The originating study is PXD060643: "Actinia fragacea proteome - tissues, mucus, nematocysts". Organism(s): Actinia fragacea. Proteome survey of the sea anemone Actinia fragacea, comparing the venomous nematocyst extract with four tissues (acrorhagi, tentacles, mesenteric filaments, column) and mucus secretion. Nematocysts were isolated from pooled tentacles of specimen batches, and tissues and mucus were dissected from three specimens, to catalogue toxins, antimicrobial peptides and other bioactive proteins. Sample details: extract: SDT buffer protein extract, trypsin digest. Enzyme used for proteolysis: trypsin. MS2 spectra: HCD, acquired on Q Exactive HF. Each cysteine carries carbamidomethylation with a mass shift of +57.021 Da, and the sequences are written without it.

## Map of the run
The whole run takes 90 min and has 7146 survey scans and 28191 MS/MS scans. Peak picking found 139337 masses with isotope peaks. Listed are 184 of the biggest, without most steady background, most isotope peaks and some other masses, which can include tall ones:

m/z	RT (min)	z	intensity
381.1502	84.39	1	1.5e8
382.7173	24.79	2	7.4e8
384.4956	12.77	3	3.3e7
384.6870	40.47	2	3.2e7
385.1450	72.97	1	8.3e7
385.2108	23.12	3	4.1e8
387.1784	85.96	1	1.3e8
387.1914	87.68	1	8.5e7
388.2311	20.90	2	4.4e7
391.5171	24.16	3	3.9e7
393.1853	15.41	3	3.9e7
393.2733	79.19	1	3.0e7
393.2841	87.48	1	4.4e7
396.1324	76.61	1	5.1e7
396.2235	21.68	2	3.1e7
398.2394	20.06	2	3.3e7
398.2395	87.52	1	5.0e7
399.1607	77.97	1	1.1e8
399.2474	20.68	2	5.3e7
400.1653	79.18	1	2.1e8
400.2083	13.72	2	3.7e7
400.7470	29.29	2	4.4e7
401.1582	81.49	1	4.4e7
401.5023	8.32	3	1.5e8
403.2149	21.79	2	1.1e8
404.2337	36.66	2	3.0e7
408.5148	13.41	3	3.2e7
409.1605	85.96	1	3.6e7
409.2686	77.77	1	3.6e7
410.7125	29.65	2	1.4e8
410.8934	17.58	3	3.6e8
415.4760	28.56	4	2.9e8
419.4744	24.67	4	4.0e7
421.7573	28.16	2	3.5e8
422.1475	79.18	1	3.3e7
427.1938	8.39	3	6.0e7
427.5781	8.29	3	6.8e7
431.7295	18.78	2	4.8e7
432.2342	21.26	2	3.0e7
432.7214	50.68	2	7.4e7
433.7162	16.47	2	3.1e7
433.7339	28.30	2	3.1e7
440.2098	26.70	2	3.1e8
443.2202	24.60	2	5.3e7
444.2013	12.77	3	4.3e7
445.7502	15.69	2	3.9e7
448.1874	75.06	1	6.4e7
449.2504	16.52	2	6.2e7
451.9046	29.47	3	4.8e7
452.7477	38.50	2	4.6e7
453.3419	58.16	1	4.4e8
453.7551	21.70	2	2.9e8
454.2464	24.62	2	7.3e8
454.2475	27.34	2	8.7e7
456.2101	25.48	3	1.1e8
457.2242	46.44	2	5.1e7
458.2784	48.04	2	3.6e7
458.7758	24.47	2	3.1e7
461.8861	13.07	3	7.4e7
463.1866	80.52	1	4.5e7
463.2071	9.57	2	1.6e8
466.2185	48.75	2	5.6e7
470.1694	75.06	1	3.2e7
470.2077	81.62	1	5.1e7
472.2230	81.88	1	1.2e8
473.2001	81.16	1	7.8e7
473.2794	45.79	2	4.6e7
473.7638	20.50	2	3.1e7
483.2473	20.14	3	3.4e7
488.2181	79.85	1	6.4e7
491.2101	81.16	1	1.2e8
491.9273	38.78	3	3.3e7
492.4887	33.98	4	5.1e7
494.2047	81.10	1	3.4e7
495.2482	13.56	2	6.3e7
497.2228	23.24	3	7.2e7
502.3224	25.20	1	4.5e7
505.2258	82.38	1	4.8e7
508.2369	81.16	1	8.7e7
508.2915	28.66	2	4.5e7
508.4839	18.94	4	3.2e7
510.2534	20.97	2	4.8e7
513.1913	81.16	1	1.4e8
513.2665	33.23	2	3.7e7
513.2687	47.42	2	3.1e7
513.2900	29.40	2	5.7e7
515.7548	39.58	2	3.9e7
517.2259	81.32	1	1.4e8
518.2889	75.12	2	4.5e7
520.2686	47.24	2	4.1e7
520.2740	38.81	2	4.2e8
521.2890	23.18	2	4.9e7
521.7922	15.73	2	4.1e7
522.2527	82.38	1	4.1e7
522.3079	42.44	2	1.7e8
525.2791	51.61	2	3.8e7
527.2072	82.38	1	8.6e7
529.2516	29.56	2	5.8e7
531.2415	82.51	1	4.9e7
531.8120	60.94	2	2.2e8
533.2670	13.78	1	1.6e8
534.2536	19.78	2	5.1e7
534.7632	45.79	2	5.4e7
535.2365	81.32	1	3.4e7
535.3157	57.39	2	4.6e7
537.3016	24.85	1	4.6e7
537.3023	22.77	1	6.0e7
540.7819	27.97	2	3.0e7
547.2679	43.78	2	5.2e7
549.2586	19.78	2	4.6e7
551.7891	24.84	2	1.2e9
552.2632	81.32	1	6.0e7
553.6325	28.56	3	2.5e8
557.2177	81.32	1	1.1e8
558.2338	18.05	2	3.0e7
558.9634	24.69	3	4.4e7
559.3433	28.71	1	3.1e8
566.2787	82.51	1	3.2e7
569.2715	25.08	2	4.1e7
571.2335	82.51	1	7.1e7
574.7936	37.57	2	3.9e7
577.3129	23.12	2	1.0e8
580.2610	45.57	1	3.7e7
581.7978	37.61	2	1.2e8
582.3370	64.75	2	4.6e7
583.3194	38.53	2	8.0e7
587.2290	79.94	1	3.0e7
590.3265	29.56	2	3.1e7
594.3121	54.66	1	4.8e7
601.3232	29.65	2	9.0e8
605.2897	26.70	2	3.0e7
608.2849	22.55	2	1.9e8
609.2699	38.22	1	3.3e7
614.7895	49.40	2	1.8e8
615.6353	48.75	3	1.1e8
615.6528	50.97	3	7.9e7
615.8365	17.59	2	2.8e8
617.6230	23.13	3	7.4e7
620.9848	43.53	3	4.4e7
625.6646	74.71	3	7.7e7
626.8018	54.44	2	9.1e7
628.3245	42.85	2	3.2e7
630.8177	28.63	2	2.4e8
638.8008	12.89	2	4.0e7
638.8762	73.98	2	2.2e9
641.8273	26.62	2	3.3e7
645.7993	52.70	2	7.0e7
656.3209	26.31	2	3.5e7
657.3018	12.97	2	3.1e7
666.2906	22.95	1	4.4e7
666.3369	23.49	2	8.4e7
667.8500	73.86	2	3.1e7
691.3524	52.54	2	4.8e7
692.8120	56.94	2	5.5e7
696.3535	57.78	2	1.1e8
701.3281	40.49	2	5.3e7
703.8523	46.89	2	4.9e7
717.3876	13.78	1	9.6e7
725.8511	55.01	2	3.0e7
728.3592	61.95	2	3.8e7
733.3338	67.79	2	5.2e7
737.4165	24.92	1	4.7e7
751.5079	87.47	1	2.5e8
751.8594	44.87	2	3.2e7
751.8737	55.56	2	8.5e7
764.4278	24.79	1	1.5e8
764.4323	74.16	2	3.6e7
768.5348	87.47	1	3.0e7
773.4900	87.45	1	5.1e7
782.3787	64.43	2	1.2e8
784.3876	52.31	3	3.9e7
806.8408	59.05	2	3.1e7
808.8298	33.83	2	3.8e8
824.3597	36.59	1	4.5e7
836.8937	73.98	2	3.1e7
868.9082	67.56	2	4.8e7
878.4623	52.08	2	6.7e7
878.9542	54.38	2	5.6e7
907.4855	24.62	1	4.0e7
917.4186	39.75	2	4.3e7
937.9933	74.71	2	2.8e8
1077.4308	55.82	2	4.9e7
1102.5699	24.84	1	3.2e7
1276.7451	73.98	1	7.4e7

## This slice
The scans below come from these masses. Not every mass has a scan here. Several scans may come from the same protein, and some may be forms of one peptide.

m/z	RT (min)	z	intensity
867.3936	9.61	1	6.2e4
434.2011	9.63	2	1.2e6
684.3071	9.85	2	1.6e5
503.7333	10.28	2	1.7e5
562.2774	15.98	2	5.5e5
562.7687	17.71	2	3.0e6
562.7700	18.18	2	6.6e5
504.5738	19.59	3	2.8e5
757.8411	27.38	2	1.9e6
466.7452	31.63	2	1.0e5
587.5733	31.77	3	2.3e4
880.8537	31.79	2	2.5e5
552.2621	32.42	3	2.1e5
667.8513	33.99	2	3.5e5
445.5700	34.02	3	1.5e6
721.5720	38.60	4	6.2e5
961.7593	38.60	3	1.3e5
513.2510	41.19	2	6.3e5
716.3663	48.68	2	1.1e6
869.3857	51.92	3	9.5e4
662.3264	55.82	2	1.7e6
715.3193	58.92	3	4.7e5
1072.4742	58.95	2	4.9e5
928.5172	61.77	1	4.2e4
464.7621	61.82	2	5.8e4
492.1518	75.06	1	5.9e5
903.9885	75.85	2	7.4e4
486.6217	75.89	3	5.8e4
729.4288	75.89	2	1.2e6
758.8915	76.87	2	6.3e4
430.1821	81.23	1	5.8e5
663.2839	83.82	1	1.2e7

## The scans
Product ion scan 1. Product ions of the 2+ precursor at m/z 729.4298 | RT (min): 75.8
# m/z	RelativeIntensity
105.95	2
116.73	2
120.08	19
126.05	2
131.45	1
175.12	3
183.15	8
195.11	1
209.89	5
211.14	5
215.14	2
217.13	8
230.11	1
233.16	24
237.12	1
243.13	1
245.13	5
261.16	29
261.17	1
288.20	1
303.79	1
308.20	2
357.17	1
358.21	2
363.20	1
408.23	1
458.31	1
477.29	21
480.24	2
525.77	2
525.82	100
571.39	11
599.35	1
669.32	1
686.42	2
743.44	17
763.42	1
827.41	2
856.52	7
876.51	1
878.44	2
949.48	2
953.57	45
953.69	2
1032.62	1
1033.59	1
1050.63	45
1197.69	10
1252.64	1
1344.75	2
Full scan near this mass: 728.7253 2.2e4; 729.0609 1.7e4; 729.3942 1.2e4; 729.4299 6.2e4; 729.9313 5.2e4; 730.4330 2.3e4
Proposed sequence: IFFPPIGDLGILR
How sure: almost certain
Identified fragments: 175.12 = y1, 288.20 = y2, 458.31 = y4, 571.39 = y5, 686.42 = y6, 743.44 = y7, 856.52 = y8, 953.57 = y9, 477.29 = y9++, 1050.63 = y10, 525.82 = y10++, 1197.69 = y11, 599.35 = y11++, 261.16 = b2, 408.23 = b3, 1032.62 = y10-H2O, 1033.59 = y10-NH3, 233.16 = a2, 183.15 = internal PI-CO, 195.11 = internal PP, 211.14 = internal PI, 217.13 = internal FP-CO, 245.13 = internal FP, 308.20 = internal PPI, 480.24 = internal PPIGD, 120.08 = F immonium

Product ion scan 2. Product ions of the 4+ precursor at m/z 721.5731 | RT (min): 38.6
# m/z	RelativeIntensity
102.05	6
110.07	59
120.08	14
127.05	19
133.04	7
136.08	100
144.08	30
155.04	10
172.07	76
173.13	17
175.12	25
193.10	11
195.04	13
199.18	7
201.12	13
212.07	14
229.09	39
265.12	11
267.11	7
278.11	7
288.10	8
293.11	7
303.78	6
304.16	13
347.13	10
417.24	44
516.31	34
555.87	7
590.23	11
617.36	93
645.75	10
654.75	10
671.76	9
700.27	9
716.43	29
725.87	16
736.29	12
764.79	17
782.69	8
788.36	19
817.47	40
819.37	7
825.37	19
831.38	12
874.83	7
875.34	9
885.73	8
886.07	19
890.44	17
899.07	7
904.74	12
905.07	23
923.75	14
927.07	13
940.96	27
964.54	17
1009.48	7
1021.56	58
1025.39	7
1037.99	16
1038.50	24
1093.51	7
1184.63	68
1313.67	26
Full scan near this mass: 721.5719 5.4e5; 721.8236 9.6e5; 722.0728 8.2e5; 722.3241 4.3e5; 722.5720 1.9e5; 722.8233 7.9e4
Proposed sequence: NGGYECQGHTGGSQHEYGFTVTVIER
How sure: almost certain
Identified fragments: 175.12 = y1, 304.16 = y2, 417.24 = y3, 516.31 = y4, 617.36 = y5, 716.43 = y6, 817.47 = y7, 964.54 = y8, 1021.56 = y9, 1184.63 = y10, 1313.67 = y11, 725.87 = y12++, 890.44 = y16++, 940.96 = y17++, 1009.48 = y18++, 1037.99 = y19++, 788.36 = y21+++, 831.38 = y22+++, 885.73 = y23+++, 904.74 = y24+++, 923.75 = y25+++, 172.07 = b2, 229.09 = b3, 1093.51 = y20-NH3++, 155.04 = b2-NH3, 212.07 = b3-NH3, 1025.39 = b19-NH3++, 144.08 = a2, 173.13 = internal TV-CO, 201.12 = internal TV, 265.12 = internal YE-CO, 267.11 = internal HE, 278.11 = internal GGY, 293.11 = internal YE, 102.05 = E immonium, 110.07 = H immonium, 120.08 = F immonium, 133.04 = C(cam) immonium, 136.08 = Y immonium, 886.07 = y23+++ 13C, 905.07 = y24+++ 13C, 1038.50 = y19++ 13C

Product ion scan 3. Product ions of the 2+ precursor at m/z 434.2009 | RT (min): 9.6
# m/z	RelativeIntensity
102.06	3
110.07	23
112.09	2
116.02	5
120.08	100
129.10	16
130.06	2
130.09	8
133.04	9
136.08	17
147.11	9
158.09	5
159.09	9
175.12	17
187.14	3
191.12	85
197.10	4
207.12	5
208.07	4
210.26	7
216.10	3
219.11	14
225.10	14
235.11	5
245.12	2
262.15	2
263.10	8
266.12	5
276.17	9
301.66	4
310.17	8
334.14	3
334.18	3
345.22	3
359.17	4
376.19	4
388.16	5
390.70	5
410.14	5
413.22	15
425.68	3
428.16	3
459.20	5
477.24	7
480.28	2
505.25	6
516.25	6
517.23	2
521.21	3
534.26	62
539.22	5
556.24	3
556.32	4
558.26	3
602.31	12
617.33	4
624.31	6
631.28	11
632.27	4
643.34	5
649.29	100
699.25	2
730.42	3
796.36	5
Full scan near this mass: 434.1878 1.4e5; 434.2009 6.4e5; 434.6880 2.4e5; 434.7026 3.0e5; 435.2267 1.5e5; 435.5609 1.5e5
Proposed sequence: AFN[Deamidated]GTNSR
How sure: almost certain
Identified fragments: 175.12 = y1, 262.15 = y2, 376.19 = y3, 477.24 = y4, 534.26 = y5, 649.29 = y6, 796.36 = y7, 219.11 = b2, 334.14 = b3, 158.09 = y1-NH3, 245.12 = y2-NH3, 359.17 = y3-NH3, 516.25 = y5-H2O, 517.23 = y5-NH3, 631.28 = y6-H2O, 191.12 = a2, 216.10 = internal TN, 235.11 = internal FN[Deamidated]-CO, 263.10 = internal FN[Deamidated], 112.09 = R-NH3 immonium, 120.08 = F immonium

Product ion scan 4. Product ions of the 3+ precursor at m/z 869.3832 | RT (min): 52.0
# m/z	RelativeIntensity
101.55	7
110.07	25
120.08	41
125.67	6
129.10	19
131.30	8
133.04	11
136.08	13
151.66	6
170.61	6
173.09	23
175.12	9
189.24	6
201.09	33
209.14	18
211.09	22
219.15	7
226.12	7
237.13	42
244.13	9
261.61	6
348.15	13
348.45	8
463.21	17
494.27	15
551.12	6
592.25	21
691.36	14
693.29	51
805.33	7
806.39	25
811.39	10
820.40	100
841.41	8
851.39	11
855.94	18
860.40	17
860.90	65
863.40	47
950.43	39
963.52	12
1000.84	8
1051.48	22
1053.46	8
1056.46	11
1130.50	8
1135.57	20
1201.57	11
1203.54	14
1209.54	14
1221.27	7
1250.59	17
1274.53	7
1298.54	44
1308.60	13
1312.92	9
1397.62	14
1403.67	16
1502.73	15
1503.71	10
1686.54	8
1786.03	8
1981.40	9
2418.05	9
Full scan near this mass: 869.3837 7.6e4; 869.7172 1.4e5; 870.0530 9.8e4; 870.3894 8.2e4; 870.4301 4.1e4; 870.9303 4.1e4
Proposed sequence: AEFFDKDN[Ammonia-loss]KMVSCTSGLTECQR
How sure: about even
Identified fragments: 175.12 = y1, 463.21 = y3, 592.25 = y4, 693.29 = y5, 806.39 = y6, 863.40 = y7, 950.43 = y8, 1051.48 = y9, 1298.54 = y11, 1397.62 = y12, 1056.46 = y18++, 1203.54 = y20++, 201.09 = b2, 348.15 = b3, 1209.54 = b10, 1308.60 = b11, 173.09 = a2, 120.08 = F immonium, 133.04 = C(cam) immonium

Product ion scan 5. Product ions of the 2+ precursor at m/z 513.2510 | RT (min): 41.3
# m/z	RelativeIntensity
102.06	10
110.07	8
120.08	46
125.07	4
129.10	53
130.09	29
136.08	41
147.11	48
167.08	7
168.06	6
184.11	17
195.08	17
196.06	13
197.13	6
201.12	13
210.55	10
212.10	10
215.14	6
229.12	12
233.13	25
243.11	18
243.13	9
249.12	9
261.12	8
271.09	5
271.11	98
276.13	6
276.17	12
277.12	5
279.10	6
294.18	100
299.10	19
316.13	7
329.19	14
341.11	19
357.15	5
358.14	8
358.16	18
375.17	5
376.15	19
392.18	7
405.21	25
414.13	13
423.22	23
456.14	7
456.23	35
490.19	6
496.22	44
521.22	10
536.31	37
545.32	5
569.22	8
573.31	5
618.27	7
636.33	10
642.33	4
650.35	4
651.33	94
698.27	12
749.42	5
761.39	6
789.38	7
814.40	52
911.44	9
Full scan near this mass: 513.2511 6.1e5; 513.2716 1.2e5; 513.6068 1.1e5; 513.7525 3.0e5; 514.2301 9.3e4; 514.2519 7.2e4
Proposed sequence: NPYDIEFK
How sure: almost certain
Identified fragments: 147.11 = y1, 294.18 = y2, 423.22 = y3, 536.31 = y4, 651.33 = y5, 814.40 = y6, 911.44 = y7, 456.23 = y7++, 212.10 = b2, 375.17 = b3, 490.19 = b4, 129.10 = y1-H2O, 130.09 = y1-NH3, 276.17 = y2-H2O, 405.21 = y3-H2O, 195.08 = b2-NH3, 357.15 = b3-H2O, 358.14 = b3-NH3, 184.11 = a2, 201.12 = internal DI-CO, 215.14 = internal IE-CO, 229.12 = internal DI, 233.13 = internal PY-CO, 243.13 = internal IE, 249.12 = internal EF-CO, 261.12 = internal PY, 277.12 = internal EF, 279.10 = internal YD, 358.16 = internal DIE, 376.15 = internal PYD, 392.18 = internal YDI, 521.22 = internal YDIE, 618.27 = internal PYDIE, 102.06 = E immonium, 120.08 = F immonium, 136.08 = Y immonium

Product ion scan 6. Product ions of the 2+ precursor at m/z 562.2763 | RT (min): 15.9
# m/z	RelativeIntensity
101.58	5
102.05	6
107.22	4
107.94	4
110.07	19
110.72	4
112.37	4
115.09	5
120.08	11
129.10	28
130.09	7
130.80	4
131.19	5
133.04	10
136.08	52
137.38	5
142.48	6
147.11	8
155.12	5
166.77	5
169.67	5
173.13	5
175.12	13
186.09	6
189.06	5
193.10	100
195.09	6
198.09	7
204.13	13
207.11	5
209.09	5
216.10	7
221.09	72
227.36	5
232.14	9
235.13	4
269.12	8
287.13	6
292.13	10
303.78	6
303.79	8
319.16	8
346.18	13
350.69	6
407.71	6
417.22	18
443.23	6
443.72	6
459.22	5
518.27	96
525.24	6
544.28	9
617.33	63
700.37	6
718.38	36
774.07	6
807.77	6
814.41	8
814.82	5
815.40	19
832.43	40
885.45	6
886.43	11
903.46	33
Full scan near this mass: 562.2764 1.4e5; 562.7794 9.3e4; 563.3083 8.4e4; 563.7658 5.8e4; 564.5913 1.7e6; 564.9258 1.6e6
Proposed sequence: GYANTVTANGR
How sure: almost certain
Identified fragments: 175.12 = y1, 232.14 = y2, 346.18 = y3, 417.22 = y4, 518.27 = y5, 617.33 = y6, 718.38 = y7, 832.43 = y8, 903.46 = y9, 221.09 = b2, 292.13 = b3, 700.37 = y7-H2O, 350.69 = y7-H2O++, 814.41 = y8-H2O, 815.40 = y8-NH3, 407.71 = y8-H2O++, 885.45 = y9-H2O, 886.43 = y9-NH3, 443.23 = y9-H2O++, 443.72 = y9-NH3++, 193.10 = a2, 186.09 = internal AN, 198.09 = internal NT-H2O, 216.10 = internal NT, 269.12 = internal ANT-H2O, 287.13 = internal ANT, 136.08 = Y immonium

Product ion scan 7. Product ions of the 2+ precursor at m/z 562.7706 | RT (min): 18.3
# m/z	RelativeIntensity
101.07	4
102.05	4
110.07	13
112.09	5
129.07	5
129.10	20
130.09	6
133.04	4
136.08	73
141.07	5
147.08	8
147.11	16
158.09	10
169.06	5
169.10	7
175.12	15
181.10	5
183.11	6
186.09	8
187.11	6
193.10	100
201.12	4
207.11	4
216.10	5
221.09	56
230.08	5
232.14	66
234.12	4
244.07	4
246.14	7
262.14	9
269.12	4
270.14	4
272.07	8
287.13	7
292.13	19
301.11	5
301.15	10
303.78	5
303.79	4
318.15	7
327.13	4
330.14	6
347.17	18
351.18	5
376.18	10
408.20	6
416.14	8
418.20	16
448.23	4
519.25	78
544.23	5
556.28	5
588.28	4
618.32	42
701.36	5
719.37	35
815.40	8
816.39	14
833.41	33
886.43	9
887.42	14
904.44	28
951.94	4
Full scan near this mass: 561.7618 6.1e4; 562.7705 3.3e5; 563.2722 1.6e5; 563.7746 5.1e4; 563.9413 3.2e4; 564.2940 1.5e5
Compared with scan 6, the neutral mass is about 0.99 Da heavier. Recurring here: that scan's b2, b3, y1 and y2. Moved by the same mass: scan 6's y3 to 347.17, y4 to 418.20, y5 to 519.25, y6 to 618.32, y7 to 719.37.
Proposed sequence: GYANTVTAN[Deamidated]GR
How sure: almost certain
Identified fragments: 175.12 = y1, 232.14 = y2, 347.17 = y3, 418.20 = y4, 519.25 = y5, 618.32 = y6, 719.37 = y7, 833.41 = y8, 904.44 = y9, 221.09 = b2, 292.13 = b3, 158.09 = y1-NH3, 330.14 = y3-NH3, 301.15 = y6-NH3++, 701.36 = y7-H2O, 351.18 = y7-H2O++, 815.40 = y8-H2O, 816.39 = y8-NH3, 408.20 = y8-H2O++, 886.43 = y9-H2O, 887.42 = y9-NH3, 588.28 = b6-H2O, 193.10 = a2, 183.11 = internal TV-H2O, 186.09 = internal AN, 201.12 = internal TV, 216.10 = internal NT, 269.12 = internal ANT-H2O, 287.13 = internal ANT, 112.09 = R-NH3 immonium, 136.08 = Y immonium

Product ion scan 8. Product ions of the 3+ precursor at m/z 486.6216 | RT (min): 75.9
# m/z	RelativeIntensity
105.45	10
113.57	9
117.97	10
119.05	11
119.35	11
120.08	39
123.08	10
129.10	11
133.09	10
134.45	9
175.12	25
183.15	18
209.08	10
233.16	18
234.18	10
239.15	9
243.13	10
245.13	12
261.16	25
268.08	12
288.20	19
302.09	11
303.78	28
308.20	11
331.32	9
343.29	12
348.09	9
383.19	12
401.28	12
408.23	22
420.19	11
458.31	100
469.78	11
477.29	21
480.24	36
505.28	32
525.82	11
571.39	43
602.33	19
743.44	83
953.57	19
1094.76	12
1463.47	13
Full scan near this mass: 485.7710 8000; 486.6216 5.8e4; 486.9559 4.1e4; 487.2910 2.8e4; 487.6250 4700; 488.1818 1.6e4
The same neutral mass as scan 1, at another charge and at about the same time. The peaks in common include that scan's y1, y2, y4, y5, y7, y9, y9++ and y10++.
Proposed sequence: IFFPPIGDLGILR
How sure: almost certain
Identified fragments: 175.12 = y1, 288.20 = y2, 401.28 = y3, 458.31 = y4, 571.39 = y5, 743.44 = y7, 953.57 = y9, 477.29 = y9++, 525.82 = y10++, 261.16 = b2, 408.23 = b3, 505.28 = b4, 602.33 = b5, 233.16 = a2, 245.13 = internal FP, 308.20 = internal PPI, 383.19 = internal PIGD, 480.24 = internal PPIGD, 120.08 = F immonium

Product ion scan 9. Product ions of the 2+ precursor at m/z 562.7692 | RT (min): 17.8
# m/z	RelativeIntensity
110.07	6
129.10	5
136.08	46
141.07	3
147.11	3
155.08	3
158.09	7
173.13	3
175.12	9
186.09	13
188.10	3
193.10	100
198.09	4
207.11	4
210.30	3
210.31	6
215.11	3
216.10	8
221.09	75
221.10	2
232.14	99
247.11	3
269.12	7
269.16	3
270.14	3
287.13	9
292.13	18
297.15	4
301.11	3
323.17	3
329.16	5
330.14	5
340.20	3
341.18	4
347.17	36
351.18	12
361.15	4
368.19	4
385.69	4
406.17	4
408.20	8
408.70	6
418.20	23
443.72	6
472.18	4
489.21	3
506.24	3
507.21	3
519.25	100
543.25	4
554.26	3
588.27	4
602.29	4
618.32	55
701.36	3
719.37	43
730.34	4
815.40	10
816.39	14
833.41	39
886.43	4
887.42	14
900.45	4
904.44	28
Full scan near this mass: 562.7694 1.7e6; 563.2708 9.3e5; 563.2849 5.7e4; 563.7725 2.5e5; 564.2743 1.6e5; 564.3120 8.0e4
The same precursor as scan 7. Shared peaks include scan 7's y2, y3, y4, y5, y6, y7, y8 and y9.
Proposed sequence: GYANTVTAN[Deamidated]GR
How sure: almost certain
Identified fragments: 175.12 = y1, 232.14 = y2, 347.17 = y3, 418.20 = y4, 519.25 = y5, 618.32 = y6, 719.37 = y7, 833.41 = y8, 904.44 = y9, 221.09 = b2, 292.13 = b3, 406.17 = b4, 507.21 = b5, 158.09 = y1-NH3, 215.11 = y2-NH3, 329.16 = y3-H2O, 330.14 = y3-NH3, 701.36 = y7-H2O, 351.18 = y7-H2O++, 815.40 = y8-H2O, 816.39 = y8-NH3, 408.20 = y8-H2O++, 408.70 = y8-NH3++, 886.43 = y9-H2O, 887.42 = y9-NH3, 443.72 = y9-H2O++, 489.21 = b5-H2O, 588.27 = b6-H2O, 193.10 = a2, 554.26 = prec-NH3++, 186.09 = internal AN, 188.10 = internal NT-CO, 198.09 = internal NT-H2O, 216.10 = internal NT, 269.12 = internal ANT-H2O, 287.13 = internal ANT, 136.08 = Y immonium

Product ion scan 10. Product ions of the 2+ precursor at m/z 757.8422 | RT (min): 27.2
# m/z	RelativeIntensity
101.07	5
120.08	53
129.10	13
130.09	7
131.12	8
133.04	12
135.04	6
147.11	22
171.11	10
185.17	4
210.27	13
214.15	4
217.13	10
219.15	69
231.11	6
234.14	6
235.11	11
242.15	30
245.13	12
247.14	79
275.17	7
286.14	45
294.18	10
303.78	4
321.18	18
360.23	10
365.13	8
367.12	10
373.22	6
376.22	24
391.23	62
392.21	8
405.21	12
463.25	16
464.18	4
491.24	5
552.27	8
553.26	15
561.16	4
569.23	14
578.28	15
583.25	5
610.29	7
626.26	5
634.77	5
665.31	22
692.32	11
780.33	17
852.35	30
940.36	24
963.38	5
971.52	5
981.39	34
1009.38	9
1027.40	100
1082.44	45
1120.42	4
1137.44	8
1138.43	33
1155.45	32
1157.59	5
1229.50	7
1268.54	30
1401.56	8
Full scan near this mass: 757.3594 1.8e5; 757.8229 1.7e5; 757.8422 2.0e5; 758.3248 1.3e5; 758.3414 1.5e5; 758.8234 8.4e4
Proposed sequence: FVIQSCDSSDTGAK
How sure: almost certain
Identified fragments: 147.11 = y1, 275.17 = y3, 376.22 = y4, 491.24 = y5, 578.28 = y6, 665.31 = y7, 780.33 = y8, 940.36 = y9, 1027.40 = y10, 1155.45 = y11, 1268.54 = y12, 634.77 = y12++, 247.14 = b2, 360.23 = b3, 129.10 = y1-H2O, 130.09 = y1-NH3, 1009.38 = y10-H2O, 1137.44 = y11-H2O, 1138.43 = y11-NH3, 569.23 = y11-H2O++, 626.26 = y12-NH3++, 219.15 = a2, 214.15 = internal IQ-CO, 242.15 = internal IQ, 101.07 = Q immonium, 120.08 = F immonium, 133.04 = C(cam) immonium

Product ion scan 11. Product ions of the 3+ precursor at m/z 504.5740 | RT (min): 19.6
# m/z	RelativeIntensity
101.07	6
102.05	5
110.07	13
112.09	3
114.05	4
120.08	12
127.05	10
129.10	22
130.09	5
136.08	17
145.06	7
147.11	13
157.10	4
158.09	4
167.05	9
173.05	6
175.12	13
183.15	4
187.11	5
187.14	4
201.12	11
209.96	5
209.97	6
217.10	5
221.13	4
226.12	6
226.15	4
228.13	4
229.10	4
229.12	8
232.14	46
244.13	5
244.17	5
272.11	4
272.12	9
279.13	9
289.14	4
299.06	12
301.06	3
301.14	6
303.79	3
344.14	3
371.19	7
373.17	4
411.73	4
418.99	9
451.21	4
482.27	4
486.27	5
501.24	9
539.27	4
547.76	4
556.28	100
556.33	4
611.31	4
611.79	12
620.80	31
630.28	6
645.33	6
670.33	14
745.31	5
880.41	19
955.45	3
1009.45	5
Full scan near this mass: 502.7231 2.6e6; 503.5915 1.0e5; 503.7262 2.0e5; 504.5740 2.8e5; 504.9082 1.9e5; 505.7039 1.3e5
Proposed sequence: GDVEPIRDEGPDGR
How sure: almost certain
Identified fragments: 175.12 = y1, 232.14 = y2, 501.24 = y5, 630.28 = y6, 745.31 = y7, 451.21 = y8++, 556.28 = y10++, 620.80 = y11++, 670.33 = y12++, 173.05 = b2, 272.12 = b3, 158.09 = y1-NH3, 547.76 = y10-NH3++, 611.79 = y11-H2O++, 145.06 = a2, 244.13 = a3, 201.12 = internal VE-CO, 229.12 = internal VE, 344.14 = internal DVE, 482.27 = internal PIRD, 611.31 = internal PIRDE, 102.05 = E immonium, 112.09 = R-NH3 immonium

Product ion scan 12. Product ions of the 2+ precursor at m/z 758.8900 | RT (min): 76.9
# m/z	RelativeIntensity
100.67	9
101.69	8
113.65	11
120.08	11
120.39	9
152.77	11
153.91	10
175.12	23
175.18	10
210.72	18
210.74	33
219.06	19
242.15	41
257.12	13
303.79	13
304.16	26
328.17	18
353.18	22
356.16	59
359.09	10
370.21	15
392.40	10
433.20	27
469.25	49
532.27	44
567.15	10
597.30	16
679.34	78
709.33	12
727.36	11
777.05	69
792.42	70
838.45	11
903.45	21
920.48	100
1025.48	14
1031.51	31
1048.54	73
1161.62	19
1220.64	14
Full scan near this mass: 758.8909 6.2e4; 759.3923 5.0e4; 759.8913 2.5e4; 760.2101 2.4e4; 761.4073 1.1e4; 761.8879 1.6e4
Proposed sequence: [Gln->pyro-Glu]-QMILQQLFVEER
How sure: highly likely
Identified fragments: 175.12 = y1, 304.16 = y2, 433.20 = y3, 532.27 = y4, 679.34 = y5, 792.42 = y6, 920.48 = y7, 1048.54 = y8, 1161.62 = y9, 356.16 = b3, 469.25 = b4, 597.30 = b5, 838.45 = b7, 903.45 = y7-NH3, 1031.51 = y8-NH3, 328.17 = a3, 242.15 = internal LQ, 257.12 = internal QQ, 370.21 = internal LQQ, 120.08 = F immonium

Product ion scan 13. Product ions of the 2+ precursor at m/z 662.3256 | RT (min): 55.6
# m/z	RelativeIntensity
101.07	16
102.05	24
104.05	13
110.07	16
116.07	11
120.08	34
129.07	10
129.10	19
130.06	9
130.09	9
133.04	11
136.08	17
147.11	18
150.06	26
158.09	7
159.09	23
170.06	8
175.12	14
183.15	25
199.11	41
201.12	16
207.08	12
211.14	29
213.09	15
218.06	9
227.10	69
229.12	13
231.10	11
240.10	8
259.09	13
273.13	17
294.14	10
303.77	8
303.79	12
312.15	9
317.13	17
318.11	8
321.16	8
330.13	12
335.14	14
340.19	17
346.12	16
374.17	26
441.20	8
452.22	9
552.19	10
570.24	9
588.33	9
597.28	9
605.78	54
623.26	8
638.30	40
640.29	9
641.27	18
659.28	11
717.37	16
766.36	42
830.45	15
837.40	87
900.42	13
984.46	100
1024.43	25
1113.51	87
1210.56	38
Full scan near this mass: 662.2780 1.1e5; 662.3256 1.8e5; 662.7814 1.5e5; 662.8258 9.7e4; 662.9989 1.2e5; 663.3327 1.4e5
Proposed sequence: LPEFAQWNYR
How sure: almost certain
Identified fragments: 175.12 = y1, 452.22 = y3, 638.30 = y4, 766.36 = y5, 837.40 = y6, 984.46 = y7, 1113.51 = y8, 1210.56 = y9, 605.78 = y9++, 211.14 = b2, 340.19 = b3, 158.09 = y1-NH3, 321.16 = y2-NH3, 183.15 = a2, 199.11 = internal PE-CO, 227.10 = internal PE, 374.17 = internal PEF, 101.07 = Q immonium, 102.05 = E immonium, 120.08 = F immonium, 136.08 = Y immonium, 159.09 = W immonium

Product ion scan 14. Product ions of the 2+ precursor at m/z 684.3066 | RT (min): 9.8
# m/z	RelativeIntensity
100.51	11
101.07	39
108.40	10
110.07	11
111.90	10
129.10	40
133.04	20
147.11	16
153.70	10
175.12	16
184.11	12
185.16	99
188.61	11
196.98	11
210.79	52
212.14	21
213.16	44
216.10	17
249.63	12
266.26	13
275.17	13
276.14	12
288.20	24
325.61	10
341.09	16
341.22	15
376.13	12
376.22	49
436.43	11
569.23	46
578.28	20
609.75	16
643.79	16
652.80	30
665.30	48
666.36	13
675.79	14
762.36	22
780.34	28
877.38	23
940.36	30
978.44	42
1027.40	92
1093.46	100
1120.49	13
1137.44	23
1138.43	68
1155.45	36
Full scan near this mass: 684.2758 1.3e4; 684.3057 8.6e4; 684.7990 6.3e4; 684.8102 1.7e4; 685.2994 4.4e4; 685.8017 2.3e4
Compared with scan 10, the neutral mass is about 147.07 Da lighter. Recurring here: that scan's y3, y4, y6, y7, y8, y9, y10 and y11. Shifted by that mass: scan 10's b3 to 213.16 (b2 here).
Proposed sequence: VIQSCDSSDTGAK
How sure: almost certain
Identified fragments: 147.11 = y1, 275.17 = y3, 376.22 = y4, 578.28 = y6, 665.30 = y7, 780.34 = y8, 940.36 = y9, 1027.40 = y10, 1155.45 = y11, 213.16 = b2, 341.22 = b3, 129.10 = y1-H2O, 1137.44 = y11-H2O, 1138.43 = y11-NH3, 569.23 = y11-H2O++, 185.16 = a2, 675.79 = prec-NH3++, 216.10 = internal QS, 376.13 = internal QSC, 101.07 = Q immonium, 133.04 = C(cam) immonium

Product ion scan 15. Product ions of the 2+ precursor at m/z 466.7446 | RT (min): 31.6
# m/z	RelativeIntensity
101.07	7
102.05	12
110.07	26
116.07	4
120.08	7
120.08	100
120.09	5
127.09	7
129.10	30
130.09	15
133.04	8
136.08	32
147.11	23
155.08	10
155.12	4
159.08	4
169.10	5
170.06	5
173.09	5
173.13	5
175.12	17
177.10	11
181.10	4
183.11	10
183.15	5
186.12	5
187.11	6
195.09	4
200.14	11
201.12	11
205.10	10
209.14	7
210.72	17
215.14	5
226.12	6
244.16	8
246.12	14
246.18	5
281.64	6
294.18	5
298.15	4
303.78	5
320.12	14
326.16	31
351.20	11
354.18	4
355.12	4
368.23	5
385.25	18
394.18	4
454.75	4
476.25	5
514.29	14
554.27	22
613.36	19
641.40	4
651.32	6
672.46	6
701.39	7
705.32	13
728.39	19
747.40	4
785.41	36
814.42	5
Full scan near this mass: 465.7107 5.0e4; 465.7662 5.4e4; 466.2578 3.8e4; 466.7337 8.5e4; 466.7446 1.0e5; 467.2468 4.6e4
Proposed sequence: FGDVEPIR
How sure: almost certain
Identified fragments: 175.12 = y1, 385.25 = y3, 514.29 = y4, 613.36 = y5, 728.39 = y6, 785.41 = y7, 205.10 = b2, 320.12 = b3, 368.23 = y3-NH3, 177.10 = a2, 102.05 = E immonium, 120.08 = F immonium

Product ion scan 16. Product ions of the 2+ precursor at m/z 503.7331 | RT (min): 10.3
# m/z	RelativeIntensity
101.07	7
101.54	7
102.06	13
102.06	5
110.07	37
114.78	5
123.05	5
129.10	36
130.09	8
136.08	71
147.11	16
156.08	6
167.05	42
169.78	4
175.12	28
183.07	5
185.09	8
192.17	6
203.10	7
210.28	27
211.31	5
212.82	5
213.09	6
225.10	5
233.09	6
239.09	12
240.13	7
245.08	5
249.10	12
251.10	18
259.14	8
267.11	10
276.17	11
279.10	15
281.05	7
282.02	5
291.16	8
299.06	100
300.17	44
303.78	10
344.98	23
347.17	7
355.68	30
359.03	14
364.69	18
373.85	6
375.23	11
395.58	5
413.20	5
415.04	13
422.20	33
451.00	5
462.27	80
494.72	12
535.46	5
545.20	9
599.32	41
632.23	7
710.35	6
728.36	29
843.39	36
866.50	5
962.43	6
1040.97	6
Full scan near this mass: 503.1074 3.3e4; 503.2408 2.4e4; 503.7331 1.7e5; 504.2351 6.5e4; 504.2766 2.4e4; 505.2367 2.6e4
Proposed sequence: YDEHSVTR
How sure: almost certain
Identified fragments: 175.12 = y1, 276.17 = y2, 375.23 = y3, 462.27 = y4, 599.32 = y5, 300.17 = y5++, 728.36 = y6, 364.69 = y6++, 843.39 = y7, 422.20 = y7++, 279.10 = b2, 545.20 = b4, 632.23 = b5, 259.14 = y2-NH3, 291.16 = y5-H2O++, 710.35 = y6-H2O, 355.68 = y6-H2O++, 413.20 = y7-H2O++, 251.10 = a2, 494.72 = prec-H2O++, 225.10 = internal HS, 245.08 = internal DE, 249.10 = internal EH-H2O, 267.11 = internal EH, 102.06 = E immonium, 110.07 = H immonium, 136.08 = Y immonium

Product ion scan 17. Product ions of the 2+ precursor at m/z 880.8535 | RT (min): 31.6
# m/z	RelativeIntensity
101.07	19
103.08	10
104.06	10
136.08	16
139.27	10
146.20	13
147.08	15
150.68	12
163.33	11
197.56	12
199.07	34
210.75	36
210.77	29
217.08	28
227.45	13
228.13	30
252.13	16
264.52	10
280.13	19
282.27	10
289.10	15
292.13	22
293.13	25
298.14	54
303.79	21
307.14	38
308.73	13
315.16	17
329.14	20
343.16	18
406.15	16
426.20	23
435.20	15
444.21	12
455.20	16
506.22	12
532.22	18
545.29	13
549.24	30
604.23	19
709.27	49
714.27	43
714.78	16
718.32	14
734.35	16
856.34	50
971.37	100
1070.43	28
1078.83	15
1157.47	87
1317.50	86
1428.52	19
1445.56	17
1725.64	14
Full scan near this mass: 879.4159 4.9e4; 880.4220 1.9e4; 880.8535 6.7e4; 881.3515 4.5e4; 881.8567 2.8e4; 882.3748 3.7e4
Proposed sequence: ESVQCSVDFCNQCK
How sure: almost certain
Identified fragments: 307.14 = y2, 435.20 = y3, 549.24 = y4, 709.27 = y5, 856.34 = y6, 971.37 = y7, 1070.43 = y8, 1157.47 = y9, 1317.50 = y10, 1445.56 = y11, 217.08 = b2, 444.21 = b4, 604.23 = b5, 532.22 = y4-NH3, 1428.52 = y11-NH3, 714.27 = y11-H2O++, 199.07 = b2-H2O, 298.14 = b3-H2O, 426.20 = b4-H2O, 228.13 = internal VQ, 289.10 = internal QC, 315.16 = internal SVQ, 101.07 = Q immonium

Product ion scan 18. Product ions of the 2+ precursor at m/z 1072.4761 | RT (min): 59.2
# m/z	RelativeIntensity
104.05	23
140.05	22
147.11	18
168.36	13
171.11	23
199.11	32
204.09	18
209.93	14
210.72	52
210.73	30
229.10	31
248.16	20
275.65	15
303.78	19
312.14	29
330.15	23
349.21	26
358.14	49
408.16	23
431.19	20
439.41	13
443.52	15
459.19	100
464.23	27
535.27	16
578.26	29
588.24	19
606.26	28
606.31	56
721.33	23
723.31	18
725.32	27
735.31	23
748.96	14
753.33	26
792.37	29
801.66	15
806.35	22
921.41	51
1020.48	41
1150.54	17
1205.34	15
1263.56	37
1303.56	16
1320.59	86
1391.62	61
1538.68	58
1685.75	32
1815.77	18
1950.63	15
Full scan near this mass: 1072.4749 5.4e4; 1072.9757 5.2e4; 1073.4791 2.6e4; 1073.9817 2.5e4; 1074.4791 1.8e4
Proposed sequence: TPMEFFAGNEVEADAADTTK
How sure: almost certain
Identified fragments: 147.11 = y1, 248.16 = y2, 349.21 = y3, 464.23 = y4, 535.27 = y5, 606.31 = y6, 721.33 = y7, 792.37 = y8, 921.41 = y9, 1020.48 = y10, 1263.56 = y12, 1320.59 = y13, 1391.62 = y14, 1538.68 = y15, 1685.75 = y16, 199.11 = b2, 330.15 = b3, 459.19 = b4, 606.26 = b5, 753.33 = b6, 1303.56 = y13-NH3, 312.14 = b3-H2O, 588.24 = b5-H2O, 735.31 = b6-H2O, 806.35 = b7-H2O, 171.11 = a2, 431.19 = a4, 578.26 = a5, 229.10 = internal PM, 358.14 = internal PME, 408.16 = internal MEF, 723.31 = internal PMEFFA, 104.05 = M immonium

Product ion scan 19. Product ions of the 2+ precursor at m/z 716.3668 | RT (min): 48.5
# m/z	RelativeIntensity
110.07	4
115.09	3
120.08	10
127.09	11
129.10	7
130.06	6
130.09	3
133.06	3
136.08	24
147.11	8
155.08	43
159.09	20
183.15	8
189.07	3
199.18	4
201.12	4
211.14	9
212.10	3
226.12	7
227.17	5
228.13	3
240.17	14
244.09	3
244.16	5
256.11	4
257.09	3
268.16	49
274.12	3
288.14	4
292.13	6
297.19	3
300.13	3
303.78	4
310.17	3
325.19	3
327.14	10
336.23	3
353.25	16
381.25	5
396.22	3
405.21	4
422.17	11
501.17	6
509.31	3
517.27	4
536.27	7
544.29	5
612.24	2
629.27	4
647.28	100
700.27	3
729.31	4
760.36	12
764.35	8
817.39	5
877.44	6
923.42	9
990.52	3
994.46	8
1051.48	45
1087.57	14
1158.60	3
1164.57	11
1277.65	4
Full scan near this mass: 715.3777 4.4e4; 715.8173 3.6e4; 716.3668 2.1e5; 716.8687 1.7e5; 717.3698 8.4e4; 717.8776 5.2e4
Proposed sequence: unassigned

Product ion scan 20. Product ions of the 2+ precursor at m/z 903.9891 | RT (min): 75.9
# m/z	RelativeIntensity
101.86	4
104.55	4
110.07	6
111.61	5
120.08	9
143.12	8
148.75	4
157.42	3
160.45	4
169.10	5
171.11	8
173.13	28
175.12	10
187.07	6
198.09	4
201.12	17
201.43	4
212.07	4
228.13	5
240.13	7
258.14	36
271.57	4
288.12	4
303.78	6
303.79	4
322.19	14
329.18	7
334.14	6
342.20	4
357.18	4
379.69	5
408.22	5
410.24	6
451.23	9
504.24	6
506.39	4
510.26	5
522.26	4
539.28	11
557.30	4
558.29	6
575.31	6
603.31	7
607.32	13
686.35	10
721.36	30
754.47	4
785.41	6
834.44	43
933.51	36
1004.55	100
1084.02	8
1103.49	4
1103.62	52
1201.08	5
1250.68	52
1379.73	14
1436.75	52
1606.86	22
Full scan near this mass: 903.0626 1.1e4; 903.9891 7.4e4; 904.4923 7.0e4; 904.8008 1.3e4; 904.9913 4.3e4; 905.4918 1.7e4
Proposed sequence: TVGLGEFVAVLNGVEFR
How sure: almost certain
Identified fragments: 175.12 = y1, 322.19 = y2, 451.23 = y3, 607.32 = y5, 721.36 = y6, 834.44 = y7, 933.51 = y8, 1004.55 = y9, 1103.62 = y10, 1250.68 = y11, 1379.73 = y12, 1436.75 = y13, 1606.86 = y15, 201.12 = b2, 258.14 = b3, 240.13 = b3-H2O, 410.24 = b5-H2O, 539.28 = b6-H2O, 686.35 = b7-H2O, 785.41 = b8-H2O, 173.13 = a2, 143.12 = internal GL-CO, 171.11 = internal GL, 187.07 = internal GE, 228.13 = internal LN, 334.14 = internal GEF, 357.18 = internal GLGE, 120.08 = F immonium

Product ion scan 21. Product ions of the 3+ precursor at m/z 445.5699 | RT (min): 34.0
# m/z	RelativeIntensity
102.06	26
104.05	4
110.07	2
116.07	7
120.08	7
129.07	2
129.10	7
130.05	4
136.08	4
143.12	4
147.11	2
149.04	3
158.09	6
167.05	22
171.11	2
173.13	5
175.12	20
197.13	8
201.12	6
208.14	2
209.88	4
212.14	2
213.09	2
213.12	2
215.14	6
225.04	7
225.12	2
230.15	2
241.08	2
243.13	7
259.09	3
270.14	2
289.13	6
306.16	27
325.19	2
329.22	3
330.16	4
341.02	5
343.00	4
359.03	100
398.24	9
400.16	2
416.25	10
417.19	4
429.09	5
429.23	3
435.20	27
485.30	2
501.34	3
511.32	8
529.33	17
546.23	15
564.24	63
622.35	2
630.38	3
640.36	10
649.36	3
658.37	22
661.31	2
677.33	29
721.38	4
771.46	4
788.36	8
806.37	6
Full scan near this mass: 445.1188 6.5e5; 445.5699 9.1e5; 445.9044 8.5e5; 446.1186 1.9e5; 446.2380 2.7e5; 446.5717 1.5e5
Proposed sequence: KTVSLEIEEMR
How sure: almost certain
Identified fragments: 175.12 = y1, 306.16 = y2, 435.20 = y3, 564.24 = y4, 677.33 = y5, 806.37 = y6, 230.15 = b2, 329.22 = b3, 416.25 = b4, 529.33 = b5, 658.37 = b6, 771.46 = b7, 158.09 = y1-NH3, 289.13 = y2-NH3, 417.19 = y3-H2O, 546.23 = y4-H2O, 330.16 = y5-H2O++, 788.36 = y6-H2O, 212.14 = b2-H2O, 213.12 = b2-NH3, 398.24 = b4-H2O, 511.32 = b5-H2O, 640.36 = b6-H2O, 501.34 = a5, 630.38 = a6, 173.13 = internal TV-CO, 201.12 = internal TV, 215.14 = internal LE-CO, 225.12 = internal LE-H2O, 241.08 = internal EE-H2O, 243.13 = internal LE, 259.09 = internal EE, 429.23 = internal VSLE, 102.06 = E immonium, 104.05 = M immonium

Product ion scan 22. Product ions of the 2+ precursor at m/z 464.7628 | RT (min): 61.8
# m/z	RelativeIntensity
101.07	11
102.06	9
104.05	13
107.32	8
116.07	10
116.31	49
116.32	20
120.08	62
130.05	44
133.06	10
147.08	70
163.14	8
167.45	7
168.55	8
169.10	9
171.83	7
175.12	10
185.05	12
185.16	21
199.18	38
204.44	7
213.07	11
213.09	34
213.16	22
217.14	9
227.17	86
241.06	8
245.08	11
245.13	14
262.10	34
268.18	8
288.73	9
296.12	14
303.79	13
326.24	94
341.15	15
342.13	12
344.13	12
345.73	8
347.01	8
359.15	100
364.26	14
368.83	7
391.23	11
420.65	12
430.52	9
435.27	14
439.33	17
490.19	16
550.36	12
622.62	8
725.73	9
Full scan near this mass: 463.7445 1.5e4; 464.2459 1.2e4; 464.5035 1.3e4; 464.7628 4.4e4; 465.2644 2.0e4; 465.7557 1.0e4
Proposed sequence: ILVIMPDQ
How sure: almost certain
Identified fragments: 147.08 = y1, 262.10 = y2, 359.15 = y3, 490.19 = y4, 227.17 = b2, 326.24 = b3, 439.33 = b4, 130.05 = y1-NH3, 245.08 = y2-NH3, 341.15 = y3-H2O, 342.13 = y3-NH3, 199.18 = a2, 185.16 = internal LV-CO, 213.09 = internal PD, 213.16 = internal LV, 217.14 = internal IM-CO, 245.13 = internal IM, 344.13 = internal MPD, 101.07 = Q immonium, 104.05 = M immonium

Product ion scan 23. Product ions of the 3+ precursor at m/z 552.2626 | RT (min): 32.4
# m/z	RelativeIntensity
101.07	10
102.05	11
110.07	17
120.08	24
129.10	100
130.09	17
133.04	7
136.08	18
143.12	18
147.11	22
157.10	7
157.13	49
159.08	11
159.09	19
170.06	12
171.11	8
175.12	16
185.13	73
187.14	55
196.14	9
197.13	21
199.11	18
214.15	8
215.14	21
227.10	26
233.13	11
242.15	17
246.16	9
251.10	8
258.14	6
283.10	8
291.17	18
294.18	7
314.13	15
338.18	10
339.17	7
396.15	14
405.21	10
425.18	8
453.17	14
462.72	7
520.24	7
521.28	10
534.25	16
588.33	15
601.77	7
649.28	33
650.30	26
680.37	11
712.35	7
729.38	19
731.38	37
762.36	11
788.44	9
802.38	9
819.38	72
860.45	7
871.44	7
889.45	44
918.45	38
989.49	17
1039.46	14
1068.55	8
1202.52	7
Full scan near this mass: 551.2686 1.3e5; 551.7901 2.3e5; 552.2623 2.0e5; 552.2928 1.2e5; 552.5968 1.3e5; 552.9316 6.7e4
Proposed sequence: QLNPYDEDKFTER
How sure: almost certain
Identified fragments: 175.12 = y1, 405.21 = y3, 680.37 = y5, 462.72 = y7++, 1039.46 = y8, 520.24 = y8++, 1202.52 = y9, 601.77 = y9++, 650.30 = y10++, 242.15 = b2, 338.18 = b3-H2O, 339.17 = b3-NH3, 101.07 = a1, 214.15 = a2, 102.05 = E immonium, 120.08 = F immonium, 136.08 = Y immonium

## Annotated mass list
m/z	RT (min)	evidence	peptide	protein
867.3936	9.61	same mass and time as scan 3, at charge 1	AFN[Deamidated]GTNSR	Uncharacterized protein LOC116306312 (A0A6P8J3P4)
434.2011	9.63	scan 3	AFN[Deamidated]GTNSR	Uncharacterized protein LOC116306312 (A0A6P8J3P4)
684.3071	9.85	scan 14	VIQSCDSSDTGAK	Uncharacterized protein LOC116306312 (A0A6P8J3P4)
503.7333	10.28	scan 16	YDEHSVTR	Uncharacterized protein LOC116306312 (A0A6P8J3P4)
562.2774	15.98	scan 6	GYANTVTANGR	Uncharacterized protein LOC116306312 (A0A6P8J3P4)
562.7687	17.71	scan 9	GYANTVTAN[Deamidated]GR	Uncharacterized protein LOC116306312 (A0A6P8J3P4)
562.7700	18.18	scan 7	GYANTVTAN[Deamidated]GR	Uncharacterized protein LOC116306312 (A0A6P8J3P4)
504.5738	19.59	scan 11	GDVEPIRDEGPDGR	Uncharacterized protein LOC116305851 isoform X1 (A0A6P8IWC8)
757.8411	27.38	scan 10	FVIQSCDSSDTGAK	Uncharacterized protein LOC116306312 (A0A6P8J3P4)
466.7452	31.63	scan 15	FGDVEPIR	Uncharacterized protein LOC116305851 isoform X1 (A0A6P8IWC8)
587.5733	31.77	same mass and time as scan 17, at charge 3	ESVQCSVDFCNQCK	Uncharacterized protein LOC116299336 (A0A6P8I9C2)
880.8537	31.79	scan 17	ESVQCSVDFCNQCK	Uncharacterized protein LOC116299336 (A0A6P8I9C2)
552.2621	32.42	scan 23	QLNPYDEDKFTER	Uncharacterized protein LOC116306312 (A0A6P8J3P4)
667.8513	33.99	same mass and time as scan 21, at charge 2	KTVSLEIEEMR	Uncharacterized protein LOC116306312 (A0A6P8J3P4)
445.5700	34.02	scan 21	KTVSLEIEEMR	Uncharacterized protein LOC116306312 (A0A6P8J3P4)
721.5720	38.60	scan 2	NGGYECQGHTGGSQHEYGFTVTVIER	Uncharacterized protein LOC116305851 isoform X1 (A0A6P8IWC8)
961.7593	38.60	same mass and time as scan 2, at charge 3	NGGYECQGHTGGSQHEYGFTVTVIER	Uncharacterized protein LOC116305851 isoform X1 (A0A6P8IWC8)
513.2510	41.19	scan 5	NPYDIEFK	Uncharacterized protein LOC116306312 (A0A6P8J3P4)
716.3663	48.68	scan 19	no label	-
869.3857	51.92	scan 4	AEFFDKDN[Ammonia-loss]KMVSCTSGLTECQR (uncertain)	Uncharacterized protein LOC116299336 (A0A6P8I9C2), if the peptide is right
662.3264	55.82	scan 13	LPEFAQWNYR	Uncharacterized protein LOC116306312 (A0A6P8J3P4)
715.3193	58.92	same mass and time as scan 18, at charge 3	TPMEFFAGNEVEADAADTTK	Uncharacterized protein LOC116306312 (A0A6P8J3P4)
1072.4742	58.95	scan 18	TPMEFFAGNEVEADAADTTK	Uncharacterized protein LOC116306312 (A0A6P8J3P4)
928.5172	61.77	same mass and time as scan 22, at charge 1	ILVIMPDQ	Uncharacterized protein LOC116306312 (A0A6P8J3P4)
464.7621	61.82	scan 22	ILVIMPDQ	Uncharacterized protein LOC116306312 (A0A6P8J3P4)
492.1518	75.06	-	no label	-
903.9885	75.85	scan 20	TVGLGEFVAVLNGVEFR	Uncharacterized protein LOC116306312 (A0A6P8J3P4)
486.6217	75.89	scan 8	IFFPPIGDLGILR	Uncharacterized protein LOC116306312 (A0A6P8J3P4)
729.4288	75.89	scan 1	IFFPPIGDLGILR	Uncharacterized protein LOC116306312 (A0A6P8J3P4)
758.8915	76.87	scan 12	[Gln->pyro-Glu]-QMILQQLFVEER	Uncharacterized protein LOC116306312 (A0A6P8J3P4)
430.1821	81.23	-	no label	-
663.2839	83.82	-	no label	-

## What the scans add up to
- Scans 1, 3, 5, 6, 7, 8, 9, 10, 12, 13, 14, 16, 18, 20, 21, 22 and 23: 14 peptides of Uncharacterized protein LOC116306312 (LOC116306312, A0A6P8J3P4, Actinia tenebrosa). These scans cover residues 60-71, 116-132, 169-179, 271-280, 311-318, 323-335, 465-472, 478-488, 497-504, 509-528, 550-562, 676-689 and 698-705 of its 705 residues.
- Scans 2, 11 and 15: 3 peptides of Uncharacterized protein LOC116305851 isoform X1 (LOC116305851, A0A6P8IWC8, Actinia tenebrosa). These scans cover residues 51-65 and 96-121 of its 409 residues.